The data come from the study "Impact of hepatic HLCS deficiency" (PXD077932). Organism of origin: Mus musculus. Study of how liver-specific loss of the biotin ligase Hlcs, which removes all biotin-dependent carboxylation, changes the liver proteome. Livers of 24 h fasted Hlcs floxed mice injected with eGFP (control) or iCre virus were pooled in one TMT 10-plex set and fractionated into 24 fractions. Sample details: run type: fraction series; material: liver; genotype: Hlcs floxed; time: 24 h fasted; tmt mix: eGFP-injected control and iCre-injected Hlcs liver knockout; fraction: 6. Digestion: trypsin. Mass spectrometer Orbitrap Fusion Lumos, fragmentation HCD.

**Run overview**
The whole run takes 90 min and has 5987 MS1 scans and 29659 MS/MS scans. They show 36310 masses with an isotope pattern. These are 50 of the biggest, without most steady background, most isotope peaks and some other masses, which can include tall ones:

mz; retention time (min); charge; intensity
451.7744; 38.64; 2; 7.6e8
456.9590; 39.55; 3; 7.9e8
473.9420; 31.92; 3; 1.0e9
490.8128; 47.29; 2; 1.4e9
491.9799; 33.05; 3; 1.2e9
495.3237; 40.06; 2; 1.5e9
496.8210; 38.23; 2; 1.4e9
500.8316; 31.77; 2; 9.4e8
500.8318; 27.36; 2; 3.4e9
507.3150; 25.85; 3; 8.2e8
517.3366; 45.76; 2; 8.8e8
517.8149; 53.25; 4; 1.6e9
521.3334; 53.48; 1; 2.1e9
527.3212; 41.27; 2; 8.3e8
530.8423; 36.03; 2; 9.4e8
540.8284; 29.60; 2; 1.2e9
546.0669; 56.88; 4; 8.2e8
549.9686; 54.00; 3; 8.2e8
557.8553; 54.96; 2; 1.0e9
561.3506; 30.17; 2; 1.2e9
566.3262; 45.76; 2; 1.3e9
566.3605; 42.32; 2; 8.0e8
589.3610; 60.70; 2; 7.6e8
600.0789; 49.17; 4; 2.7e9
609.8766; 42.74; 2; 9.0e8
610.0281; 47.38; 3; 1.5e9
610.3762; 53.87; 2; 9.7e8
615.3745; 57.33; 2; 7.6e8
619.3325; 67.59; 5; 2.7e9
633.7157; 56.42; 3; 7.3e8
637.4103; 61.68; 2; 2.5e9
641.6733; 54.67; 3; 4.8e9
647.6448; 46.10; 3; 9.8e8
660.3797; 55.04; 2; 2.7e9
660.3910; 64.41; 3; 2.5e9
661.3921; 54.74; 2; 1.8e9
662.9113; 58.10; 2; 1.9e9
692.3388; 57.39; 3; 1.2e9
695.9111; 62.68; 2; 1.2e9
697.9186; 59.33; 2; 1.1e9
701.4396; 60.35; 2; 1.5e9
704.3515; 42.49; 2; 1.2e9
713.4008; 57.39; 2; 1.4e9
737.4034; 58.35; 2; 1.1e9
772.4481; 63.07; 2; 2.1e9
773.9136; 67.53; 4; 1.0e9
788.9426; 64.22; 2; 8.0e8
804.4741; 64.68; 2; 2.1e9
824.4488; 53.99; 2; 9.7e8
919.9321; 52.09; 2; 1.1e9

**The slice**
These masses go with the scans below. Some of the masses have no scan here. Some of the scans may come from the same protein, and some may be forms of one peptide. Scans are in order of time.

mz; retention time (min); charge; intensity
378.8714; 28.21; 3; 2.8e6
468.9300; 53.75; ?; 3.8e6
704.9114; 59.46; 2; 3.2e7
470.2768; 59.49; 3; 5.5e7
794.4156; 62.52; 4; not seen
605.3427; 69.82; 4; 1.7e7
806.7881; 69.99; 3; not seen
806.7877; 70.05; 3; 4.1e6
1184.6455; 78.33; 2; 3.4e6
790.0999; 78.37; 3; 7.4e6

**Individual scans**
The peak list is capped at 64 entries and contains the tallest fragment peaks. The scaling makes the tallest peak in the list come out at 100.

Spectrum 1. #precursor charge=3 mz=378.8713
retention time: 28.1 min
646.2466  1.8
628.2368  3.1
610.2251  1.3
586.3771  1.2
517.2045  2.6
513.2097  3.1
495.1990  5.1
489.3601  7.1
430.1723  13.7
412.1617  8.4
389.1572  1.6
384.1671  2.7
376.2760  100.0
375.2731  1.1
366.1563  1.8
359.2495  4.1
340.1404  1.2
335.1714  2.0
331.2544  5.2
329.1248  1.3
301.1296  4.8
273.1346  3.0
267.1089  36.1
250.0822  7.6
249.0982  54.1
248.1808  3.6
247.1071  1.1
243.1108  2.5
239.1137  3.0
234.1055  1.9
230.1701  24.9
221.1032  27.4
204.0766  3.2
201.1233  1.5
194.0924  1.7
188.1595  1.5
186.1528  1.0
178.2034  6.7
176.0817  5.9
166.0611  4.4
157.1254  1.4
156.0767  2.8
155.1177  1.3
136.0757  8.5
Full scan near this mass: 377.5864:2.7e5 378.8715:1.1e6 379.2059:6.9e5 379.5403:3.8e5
Assignments:
mz,ion
376.28,y1 +K[TMT6plex]
489.36,y2 +L
267.11,b2 +EH
430.17,b3 +Y
646.25,b5 +TD
359.25,y1-NH3
586.38,y3-H2O
249.10,b2-H2O
412.16,b3-H2O
513.21,b4-H2O
628.24,b5-H2O
239.11,a2
273.13,int HY-CO
301.13,int HY
517.20,int HYTD
136.08,Imm-Y
230.17,whole tag
Top hit: EHYTDLK[TMT6plex]
Confidence in the match: 95%

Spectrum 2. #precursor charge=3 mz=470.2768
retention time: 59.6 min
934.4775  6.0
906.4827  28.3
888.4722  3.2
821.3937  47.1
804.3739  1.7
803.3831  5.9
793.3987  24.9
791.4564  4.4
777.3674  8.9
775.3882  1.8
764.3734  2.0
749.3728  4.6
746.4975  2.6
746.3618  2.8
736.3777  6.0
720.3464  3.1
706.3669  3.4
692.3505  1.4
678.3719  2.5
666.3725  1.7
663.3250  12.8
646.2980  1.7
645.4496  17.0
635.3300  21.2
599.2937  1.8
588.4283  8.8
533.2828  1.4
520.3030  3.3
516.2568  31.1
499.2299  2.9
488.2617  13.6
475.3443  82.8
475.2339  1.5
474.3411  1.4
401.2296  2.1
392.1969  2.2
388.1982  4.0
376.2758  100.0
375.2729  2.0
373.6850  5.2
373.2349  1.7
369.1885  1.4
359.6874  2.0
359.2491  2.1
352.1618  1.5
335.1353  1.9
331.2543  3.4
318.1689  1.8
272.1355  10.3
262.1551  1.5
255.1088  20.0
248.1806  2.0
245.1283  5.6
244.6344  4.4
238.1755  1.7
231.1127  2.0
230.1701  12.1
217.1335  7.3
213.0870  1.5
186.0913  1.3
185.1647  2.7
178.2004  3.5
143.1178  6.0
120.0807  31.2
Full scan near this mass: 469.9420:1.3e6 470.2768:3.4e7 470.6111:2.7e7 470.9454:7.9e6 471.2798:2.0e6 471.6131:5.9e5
Assignments:
mz,ion
376.28,y1 +K[TMT6plex]
475.34,y2 +V
238.18,y2 2+
588.43,y3 +L
645.45,y4 +G
746.50,y5 +T
272.14,b2 +DR
369.19,b3 +P
516.26,b4 +F
663.33,b5 +F
764.37,b6 +T
821.39,b7 +G
934.48,b8 +L
359.25,y1-NH3
255.11,b2-NH3
352.16,b3-NH3
499.23,b4-NH3
646.30,b5-NH3
746.36,b6-H2O
373.69,b6-H2O 2+
803.38,b7-H2O
804.37,b7-NH3
488.26,a4
635.33,a5
736.38,a6
793.40,a7
906.48,a8
217.13,int PF-CO
245.13,int PF
392.20,int PFF
401.23,int RPF
120.08,Imm-F
230.17,whole tag
Top hit: DRPFFTGLVK[TMT6plex]
Confidence in the match: 99%

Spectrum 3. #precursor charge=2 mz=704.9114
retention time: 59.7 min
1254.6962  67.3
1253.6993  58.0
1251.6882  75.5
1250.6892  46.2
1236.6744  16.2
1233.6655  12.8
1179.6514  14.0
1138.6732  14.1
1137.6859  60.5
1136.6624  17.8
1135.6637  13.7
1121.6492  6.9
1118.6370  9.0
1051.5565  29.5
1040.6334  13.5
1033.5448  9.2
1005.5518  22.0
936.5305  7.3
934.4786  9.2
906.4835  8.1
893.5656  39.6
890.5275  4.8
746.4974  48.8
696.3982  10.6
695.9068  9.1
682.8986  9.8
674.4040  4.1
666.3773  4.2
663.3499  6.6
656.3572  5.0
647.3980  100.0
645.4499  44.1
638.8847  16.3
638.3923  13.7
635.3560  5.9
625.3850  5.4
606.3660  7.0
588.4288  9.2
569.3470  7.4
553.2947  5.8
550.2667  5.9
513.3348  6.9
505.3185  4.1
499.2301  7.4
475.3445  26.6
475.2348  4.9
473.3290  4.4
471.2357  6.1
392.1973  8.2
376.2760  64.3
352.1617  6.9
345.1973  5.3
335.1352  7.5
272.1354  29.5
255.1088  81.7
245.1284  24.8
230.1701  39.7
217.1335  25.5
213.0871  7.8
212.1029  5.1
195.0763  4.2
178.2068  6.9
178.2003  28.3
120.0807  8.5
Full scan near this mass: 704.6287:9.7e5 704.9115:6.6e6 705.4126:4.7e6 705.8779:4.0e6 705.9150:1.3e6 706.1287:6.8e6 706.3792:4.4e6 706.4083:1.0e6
The same neutral mass as scan 2, at another charge and at about the same time. The peaks in common include scan 2's b2, b8, y1, y2, y3, y4 and y5.
Assignments:
mz,ion
376.28,y1 +K[TMT6plex]
475.34,y2 +V
588.43,y3 +L
645.45,y4 +G
746.50,y5 +T
893.57,y6 +F
1040.63,y7 +F
1137.69,y8 +P
569.35,y8 2+
647.40,y9 2+ +R
272.14,b2 +DR
934.48,b8
1033.54,b9 +V
638.39,y9-H2O 2+
638.88,y9-NH3 2+
255.11,b2-NH3
352.16,b3-NH3
499.23,b4-NH3
906.48,a8
1005.55,a9
695.91,p-H2O 2+
696.40,p-NH3 2+
217.13,int PF-CO
245.13,int PF
392.20,int PFF
550.27,int PFFTG
663.35,int PFFTGL
120.08,Imm-F
230.17,whole tag
Top hit: DRPFFTGLVK[TMT6plex]
Confidence in the match: 99%

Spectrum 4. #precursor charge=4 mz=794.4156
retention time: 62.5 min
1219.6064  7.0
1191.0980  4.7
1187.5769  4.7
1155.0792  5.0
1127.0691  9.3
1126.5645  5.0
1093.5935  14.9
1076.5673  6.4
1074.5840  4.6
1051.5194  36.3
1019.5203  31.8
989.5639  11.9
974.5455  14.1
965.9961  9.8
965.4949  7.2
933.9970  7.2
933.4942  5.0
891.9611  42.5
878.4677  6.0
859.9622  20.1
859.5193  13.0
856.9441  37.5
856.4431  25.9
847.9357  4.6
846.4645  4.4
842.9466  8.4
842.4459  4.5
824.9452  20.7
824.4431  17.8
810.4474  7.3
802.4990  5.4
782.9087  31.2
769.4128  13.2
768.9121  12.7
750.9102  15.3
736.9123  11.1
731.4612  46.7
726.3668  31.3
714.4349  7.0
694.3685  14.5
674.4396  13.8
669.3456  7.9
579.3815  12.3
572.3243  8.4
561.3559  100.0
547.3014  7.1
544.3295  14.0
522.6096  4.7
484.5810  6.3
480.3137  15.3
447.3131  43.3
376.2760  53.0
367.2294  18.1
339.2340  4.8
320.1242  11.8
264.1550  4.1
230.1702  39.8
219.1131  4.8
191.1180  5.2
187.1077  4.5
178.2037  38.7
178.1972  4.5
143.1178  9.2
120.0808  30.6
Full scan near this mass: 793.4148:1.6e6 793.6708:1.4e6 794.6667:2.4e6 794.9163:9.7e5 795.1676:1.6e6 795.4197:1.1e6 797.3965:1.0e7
Assignments:
mz,ion
376.28,y1 +K[TMT6plex]
447.31,y2 +A
561.36,y3 +N
674.44,y4 +I
731.46,y5 +G
802.50,y6 +A
859.52,y7 +G
974.55,y8 +D
367.23,b1 +[TMT6plex]-H
480.31,b2 +L
579.38,b3 +V
1093.59,b8
547.30,b8 2+
669.35,b10 2+ +PM[Oxidation]
726.37,b11 2+ +N
484.58,b11 3+
782.91,b12 2+ +L
856.44,b13 2+ +F
891.96,b14 2+ +A
965.49,b15 2+ +F
1051.52,b17 2+ +GD
544.33,y3-NH3
714.43,y5-NH3
1076.57,b8-NH3
847.94,b13-NH3 2+
339.23,a1
191.12,int FA-CO
219.11,int FA
320.12,int FGD
120.08,Imm-F
230.17,whole tag
856.94,b13 2+ M+1
966.00,b15 2+ M+1
Top hit: [TMT6plex]-HLVGGERDPM[Oxidation]NLFAFGDVDGAGINAK[TMT6plex]
Confidence in the match: 99%

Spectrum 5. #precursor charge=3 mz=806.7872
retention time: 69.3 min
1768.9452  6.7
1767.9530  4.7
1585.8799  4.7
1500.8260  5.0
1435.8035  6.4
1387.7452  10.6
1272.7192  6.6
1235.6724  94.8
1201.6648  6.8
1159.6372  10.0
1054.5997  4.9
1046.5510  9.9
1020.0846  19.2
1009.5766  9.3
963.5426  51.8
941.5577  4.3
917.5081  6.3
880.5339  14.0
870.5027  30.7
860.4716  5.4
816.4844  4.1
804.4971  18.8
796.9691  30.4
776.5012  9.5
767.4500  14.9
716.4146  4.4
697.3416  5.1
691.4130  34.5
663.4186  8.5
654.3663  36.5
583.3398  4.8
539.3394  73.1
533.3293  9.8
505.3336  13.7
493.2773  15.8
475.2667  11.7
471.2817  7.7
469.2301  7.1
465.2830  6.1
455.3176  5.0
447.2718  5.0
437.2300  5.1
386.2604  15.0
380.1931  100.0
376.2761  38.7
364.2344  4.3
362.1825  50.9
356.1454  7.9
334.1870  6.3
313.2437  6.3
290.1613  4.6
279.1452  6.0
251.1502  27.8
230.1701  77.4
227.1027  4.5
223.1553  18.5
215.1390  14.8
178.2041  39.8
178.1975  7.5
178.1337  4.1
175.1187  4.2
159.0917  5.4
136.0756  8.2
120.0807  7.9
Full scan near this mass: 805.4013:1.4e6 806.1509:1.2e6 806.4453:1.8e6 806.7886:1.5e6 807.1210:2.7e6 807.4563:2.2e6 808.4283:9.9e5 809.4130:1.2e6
Assignments:
mz,ion
376.28,y1 +K[TMT6plex]
539.34,y2 +Y
654.37,y3 +D
767.45,y4 +I
880.53,y5 +L
1009.58,y6 +E
1235.67,y8 +PE
796.97,y9 2+ +K[TMT6plex]
870.50,y10 2+ +F
963.54,y11 2+ +W
1020.08,y12 2+ +L
380.19,b3 +EIH
493.28,b4 +L
362.18,b3-H2O
475.27,b4-H2O
583.34,b7-H2O 2+
215.14,a2
465.28,a4
223.16,int IH-CO
227.10,int PE
251.15,int IH
356.15,int PEE
364.23,int IHL
437.23,int HLW
455.32,int K[TMT6plex]P
469.23,int PEEL
505.33,int FK[TMT6plex]
691.41,int WFK[TMT6plex]
697.34,int PEELID
804.50,int LWFK[TMT6plex]
120.08,Imm-F
136.08,Imm-Y
159.09,Imm-W
230.17,whole tag
Top hit: EIHLWFK[TMT6plex]PEELIDYK[TMT6plex]
Confidence in the match: 99%

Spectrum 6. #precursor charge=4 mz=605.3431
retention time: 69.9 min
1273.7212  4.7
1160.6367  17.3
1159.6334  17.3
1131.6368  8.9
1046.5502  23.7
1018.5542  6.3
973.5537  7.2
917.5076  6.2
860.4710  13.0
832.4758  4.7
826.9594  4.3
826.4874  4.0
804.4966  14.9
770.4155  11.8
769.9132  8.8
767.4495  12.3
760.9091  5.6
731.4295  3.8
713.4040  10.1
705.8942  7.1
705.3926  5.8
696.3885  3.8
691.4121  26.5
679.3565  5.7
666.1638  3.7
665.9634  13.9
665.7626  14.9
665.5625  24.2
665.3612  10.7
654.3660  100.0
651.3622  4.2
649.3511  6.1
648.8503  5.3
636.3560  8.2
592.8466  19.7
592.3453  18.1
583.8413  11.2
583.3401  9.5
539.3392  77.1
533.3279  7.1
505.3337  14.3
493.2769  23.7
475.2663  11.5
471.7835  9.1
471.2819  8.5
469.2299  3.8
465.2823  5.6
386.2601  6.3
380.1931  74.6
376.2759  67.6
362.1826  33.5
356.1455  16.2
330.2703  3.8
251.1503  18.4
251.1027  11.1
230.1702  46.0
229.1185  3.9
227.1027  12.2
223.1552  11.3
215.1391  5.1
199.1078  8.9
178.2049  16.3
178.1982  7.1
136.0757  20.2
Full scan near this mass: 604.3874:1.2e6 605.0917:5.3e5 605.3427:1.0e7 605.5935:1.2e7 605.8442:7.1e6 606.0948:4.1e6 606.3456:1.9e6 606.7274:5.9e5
Same neutral mass as scan 5, in a different charge state. The peaks in common include that scan's b3, b4, y1, y2, y3 and y4.
Assignments:
mz,ion
376.28,y1 +K[TMT6plex]
539.34,y2 +Y
654.37,y3 +D
767.45,y4 +I
380.19,b3 +EIH
493.28,b4 +L
679.36,b5 +W
592.35,b7 2+ +FK[TMT6plex]
705.39,b9 2+ +PE
769.91,b10 2+ +E
636.36,y3-H2O
362.18,b3-H2O
475.27,b4-H2O
583.34,b7-H2O 2+
696.39,b9-H2O 2+
760.91,b10-H2O 2+
215.14,a2
465.28,a4
651.36,a5
199.11,int PE-CO
223.16,int IH-CO
227.10,int PE
229.12,int ID
251.15,int IH
356.15,int PEE
469.23,int PEEL
505.33,int FK[TMT6plex]
691.41,int WFK[TMT6plex]
713.40,int K[TMT6plex]PEE
731.43,int FK[TMT6plex]PE
804.50,int LWFK[TMT6plex]
136.08,Imm-Y
230.17,whole tag
583.84,b7-H2O 2+ M+1
592.85,b7 2+ M+1
705.89,b9 2+ M+1
770.42,b10 2+ M+1
Top hit: EIHLWFK[TMT6plex]PEELIDYK[TMT6plex]
Confidence in the match: 99%

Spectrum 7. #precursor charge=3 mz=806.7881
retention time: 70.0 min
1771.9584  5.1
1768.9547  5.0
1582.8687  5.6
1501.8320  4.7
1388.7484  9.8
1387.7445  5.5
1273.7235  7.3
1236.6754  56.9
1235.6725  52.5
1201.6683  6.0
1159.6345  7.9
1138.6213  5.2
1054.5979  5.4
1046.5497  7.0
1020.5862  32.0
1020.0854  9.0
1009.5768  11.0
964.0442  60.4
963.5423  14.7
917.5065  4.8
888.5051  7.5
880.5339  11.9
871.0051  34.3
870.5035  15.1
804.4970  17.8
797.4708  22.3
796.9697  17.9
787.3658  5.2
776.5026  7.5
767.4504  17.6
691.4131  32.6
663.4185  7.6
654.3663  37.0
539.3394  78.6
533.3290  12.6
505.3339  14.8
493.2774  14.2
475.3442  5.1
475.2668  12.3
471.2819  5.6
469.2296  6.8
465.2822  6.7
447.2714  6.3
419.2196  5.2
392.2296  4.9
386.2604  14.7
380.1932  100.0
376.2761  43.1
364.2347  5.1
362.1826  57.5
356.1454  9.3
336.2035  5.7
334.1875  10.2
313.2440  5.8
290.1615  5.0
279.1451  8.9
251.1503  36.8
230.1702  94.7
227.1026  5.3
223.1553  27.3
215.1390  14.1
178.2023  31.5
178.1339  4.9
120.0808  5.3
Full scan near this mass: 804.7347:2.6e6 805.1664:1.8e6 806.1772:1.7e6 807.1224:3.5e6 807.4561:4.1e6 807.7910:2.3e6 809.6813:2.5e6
Same neutral mass as scan 6, at another charge and at about the same time. The peaks in common include that scan's b3, b4, y1, y2, y3 and y4.
Assignments:
mz,ion
376.28,y1 +K[TMT6plex]
539.34,y2 +Y
654.37,y3 +D
767.45,y4 +I
880.53,y5 +L
1009.58,y6 +E
1138.62,y7 +E
1235.67,y8 +P
796.97,y9 2+ +K[TMT6plex]
870.50,y10 2+ +F
963.54,y11 2+ +W
1020.09,y12 2+ +L
380.19,b3 +EIH
493.28,b4 +L
362.18,b3-H2O
475.27,b4-H2O
215.14,a2
465.28,a4
223.16,int IH-CO
227.10,int PE
251.15,int IH
356.15,int PEE
364.23,int IHL
469.23,int PEEL
505.33,int FK[TMT6plex]
691.41,int WFK[TMT6plex]
804.50,int LWFK[TMT6plex]
120.08,Imm-F
230.17,whole tag
797.47,y9 2+ M+1
1236.68,y8 M+1
Top hit: EIHLWFK[TMT6plex]PEELIDYK[TMT6plex]
Confidence in the match: 99%

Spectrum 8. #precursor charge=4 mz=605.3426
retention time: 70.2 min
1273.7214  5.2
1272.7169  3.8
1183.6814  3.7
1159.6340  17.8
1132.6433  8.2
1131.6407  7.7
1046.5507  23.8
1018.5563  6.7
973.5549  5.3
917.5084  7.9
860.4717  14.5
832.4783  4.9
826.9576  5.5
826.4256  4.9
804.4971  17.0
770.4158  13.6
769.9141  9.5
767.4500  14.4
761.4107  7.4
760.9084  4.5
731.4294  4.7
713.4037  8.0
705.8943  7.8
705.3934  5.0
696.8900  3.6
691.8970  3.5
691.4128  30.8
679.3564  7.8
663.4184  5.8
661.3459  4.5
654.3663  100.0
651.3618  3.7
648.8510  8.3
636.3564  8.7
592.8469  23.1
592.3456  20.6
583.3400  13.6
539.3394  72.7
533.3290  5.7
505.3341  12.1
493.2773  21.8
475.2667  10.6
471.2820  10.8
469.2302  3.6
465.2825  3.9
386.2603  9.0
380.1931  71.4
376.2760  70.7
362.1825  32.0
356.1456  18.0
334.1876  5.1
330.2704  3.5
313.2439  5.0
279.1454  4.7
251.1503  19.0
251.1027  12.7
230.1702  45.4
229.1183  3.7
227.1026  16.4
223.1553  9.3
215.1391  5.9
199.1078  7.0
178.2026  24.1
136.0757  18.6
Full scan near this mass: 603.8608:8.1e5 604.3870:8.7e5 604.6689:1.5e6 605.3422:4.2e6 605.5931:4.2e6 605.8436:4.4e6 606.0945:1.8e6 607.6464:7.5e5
The same neutral mass as scan 7, in a different charge state and at about the same time. Recurring here: scan 7's b3, b4, y1, y2, y3 and y4.
Assignments:
mz,ion
376.28,y1 +K[TMT6plex]
539.34,y2 +Y
654.37,y3 +D
767.45,y4 +I
380.19,b3 +EIH
493.28,b4 +L
679.36,b5 +W
826.43,b6 +F
1183.68,b7 +K[TMT6plex]
592.35,b7 2+
705.39,b9 2+ +PE
769.91,b10 2+ +E
636.36,y3-H2O
362.18,b3-H2O
475.27,b4-H2O
661.35,b5-H2O
583.34,b7-H2O 2+
760.91,b10-H2O 2+
215.14,a2
465.28,a4
651.36,a5
199.11,int PE-CO
223.16,int IH-CO
227.10,int PE
229.12,int ID
251.15,int IH
356.15,int PEE
469.23,int PEEL
505.33,int FK[TMT6plex]
691.41,int WFK[TMT6plex]
713.40,int K[TMT6plex]PEE
731.43,int FK[TMT6plex]PE
804.50,int LWFK[TMT6plex]
136.08,Imm-Y
230.17,whole tag
592.85,b7 2+ M+1
705.89,b9 2+ M+1
761.41,b10-H2O 2+ M+1
770.42,b10 2+ M+1
Top hit: EIHLWFK[TMT6plex]PEELIDYK[TMT6plex]
Confidence in the match: 99%

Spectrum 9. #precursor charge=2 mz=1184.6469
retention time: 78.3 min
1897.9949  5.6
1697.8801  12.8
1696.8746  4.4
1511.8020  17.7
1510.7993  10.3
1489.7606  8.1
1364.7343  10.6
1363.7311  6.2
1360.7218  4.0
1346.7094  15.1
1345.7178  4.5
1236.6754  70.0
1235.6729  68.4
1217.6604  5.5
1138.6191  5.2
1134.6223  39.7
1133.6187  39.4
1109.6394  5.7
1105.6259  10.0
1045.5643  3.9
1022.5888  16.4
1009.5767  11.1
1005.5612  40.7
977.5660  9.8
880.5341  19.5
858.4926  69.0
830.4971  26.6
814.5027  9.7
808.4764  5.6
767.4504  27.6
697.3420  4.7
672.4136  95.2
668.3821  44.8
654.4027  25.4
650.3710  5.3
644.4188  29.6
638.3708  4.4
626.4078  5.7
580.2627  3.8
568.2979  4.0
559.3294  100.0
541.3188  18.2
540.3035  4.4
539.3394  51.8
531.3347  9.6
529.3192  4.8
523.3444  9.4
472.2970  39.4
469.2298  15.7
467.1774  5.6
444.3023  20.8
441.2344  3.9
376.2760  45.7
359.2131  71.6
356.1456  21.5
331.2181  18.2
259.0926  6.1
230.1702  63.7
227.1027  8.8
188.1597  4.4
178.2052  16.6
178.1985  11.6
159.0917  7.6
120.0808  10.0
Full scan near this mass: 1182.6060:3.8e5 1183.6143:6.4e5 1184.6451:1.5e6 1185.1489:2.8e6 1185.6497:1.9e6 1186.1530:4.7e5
Assignments:
mz,ion
376.28,y1 +K[TMT6plex]
539.34,y2 +Y
668.38,y3 +E
767.45,y4 +V
880.53,y5 +L
1009.58,y6 +E
1138.62,y7 +E
1235.67,y8 +P
1363.73,y9 +Q
1510.80,y10 +F
1696.87,y11 +W
359.21,b1 +[TMT6plex]-E
472.30,b2 +I
559.33,b3 +S
672.41,b4 +L
858.49,b5 +W
1005.56,b6 +F
1133.62,b7 +Q
650.37,y3-H2O
1217.66,y8-H2O
1345.72,y9-H2O
1346.71,y9-NH3
541.32,b3-H2O
654.40,b4-H2O
331.22,a1
444.30,a2
531.33,a3
644.42,a4
830.50,a5
977.57,a6
1105.63,a7
227.10,int PE
259.09,int EE
356.15,int PEE
469.23,int PEEL
568.30,int PEELV
697.34,int PEELVE
120.08,Imm-F
159.09,Imm-W
230.17,whole tag
1134.62,b7 M+1
1236.68,y8 M+1
1511.80,y10 M+1
Top hit: [TMT6plex]-EISLWFQPEELVEYK[TMT6plex]
Confidence in the match: 99%

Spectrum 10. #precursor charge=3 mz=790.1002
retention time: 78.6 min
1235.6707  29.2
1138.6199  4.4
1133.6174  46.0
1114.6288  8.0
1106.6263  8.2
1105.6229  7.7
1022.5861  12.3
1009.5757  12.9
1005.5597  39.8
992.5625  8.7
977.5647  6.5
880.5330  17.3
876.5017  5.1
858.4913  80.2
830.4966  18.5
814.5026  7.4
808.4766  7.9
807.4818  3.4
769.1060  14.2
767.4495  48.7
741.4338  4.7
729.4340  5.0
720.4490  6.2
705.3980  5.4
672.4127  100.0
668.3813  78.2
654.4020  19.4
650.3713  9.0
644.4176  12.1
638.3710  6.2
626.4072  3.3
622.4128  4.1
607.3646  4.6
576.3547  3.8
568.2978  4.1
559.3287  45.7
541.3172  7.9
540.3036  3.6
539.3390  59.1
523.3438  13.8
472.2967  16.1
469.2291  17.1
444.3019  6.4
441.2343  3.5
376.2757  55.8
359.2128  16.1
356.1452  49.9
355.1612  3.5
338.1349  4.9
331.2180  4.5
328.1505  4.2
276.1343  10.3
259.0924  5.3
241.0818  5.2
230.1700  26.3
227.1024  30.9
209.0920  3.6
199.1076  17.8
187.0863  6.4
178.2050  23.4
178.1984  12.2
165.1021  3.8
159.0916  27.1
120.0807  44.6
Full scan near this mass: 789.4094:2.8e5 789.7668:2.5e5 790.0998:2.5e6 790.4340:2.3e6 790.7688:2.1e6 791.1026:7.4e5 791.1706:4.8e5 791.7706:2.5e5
Same neutral mass as scan 9, at another charge and at about the same time. The peaks in common include scan 9's y1, y2, y3, y4, y5, y6, y7 and y8.
Assignments:
mz,ion
376.28,y1 +K[TMT6plex]
539.34,y2 +Y
668.38,y3 +E
767.45,y4 +V
880.53,y5 +L
1009.58,y6 +E
1138.62,y7 +E
1235.67,y8 +P
359.21,b1 +[TMT6plex]-E
472.30,b2 +I
559.33,b3 +S
672.41,b4 +L
858.49,b5 +W
1005.56,b6 +F
1133.62,b7 +Q
650.37,y3-H2O
541.32,b3-H2O
654.40,b4-H2O
331.22,a1
444.30,a2
644.42,a4
830.50,a5
977.56,a6
1105.62,a7
199.11,int PE-CO
209.09,int PE-H2O
227.10,int PE
241.08,int EE-H2O
259.09,int EE
276.13,int FQ
338.13,int PEE-H2O
355.16,int QPE
356.15,int PEE
469.23,int PEEL
568.30,int PEELV
120.08,Imm-F
159.09,Imm-W
230.17,whole tag
1106.63,a7 M+1
Top hit: [TMT6plex]-EISLWFQPEELVEYK[TMT6plex]
Confidence in the match: 99%

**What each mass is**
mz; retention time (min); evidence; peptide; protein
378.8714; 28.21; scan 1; EHYTDLK[TMT6plex]; Nme1
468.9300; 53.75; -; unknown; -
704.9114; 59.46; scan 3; DRPFFTGLVK[TMT6plex]; Nme1
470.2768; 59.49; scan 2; DRPFFTGLVK[TMT6plex]; Nme1
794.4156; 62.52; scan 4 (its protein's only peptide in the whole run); [TMT6plex]-HLVGGERDPM[Oxidation]NLFAFGDVDGAGINAK[TMT6plex]; Nhlrc2 (rests on one peptide)
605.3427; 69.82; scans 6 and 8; EIHLWFK[TMT6plex]PEELIDYK[TMT6plex]; a variant or close relative of Nme1
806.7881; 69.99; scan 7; EIHLWFK[TMT6plex]PEELIDYK[TMT6plex]; a variant or close relative of Nme1
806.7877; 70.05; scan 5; EIHLWFK[TMT6plex]PEELIDYK[TMT6plex]; a variant or close relative of Nme1
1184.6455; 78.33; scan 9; [TMT6plex]-EISLWFQPEELVEYK[TMT6plex]; Nme1
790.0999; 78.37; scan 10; [TMT6plex]-EISLWFQPEELVEYK[TMT6plex]; Nme1

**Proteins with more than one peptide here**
- Scans 1, 2, 3, 5, 6, 7, 8, 9 and 10: 4 peptides of Nucleoside diphosphate kinase A (Nme1, P15532) or of its close relatives.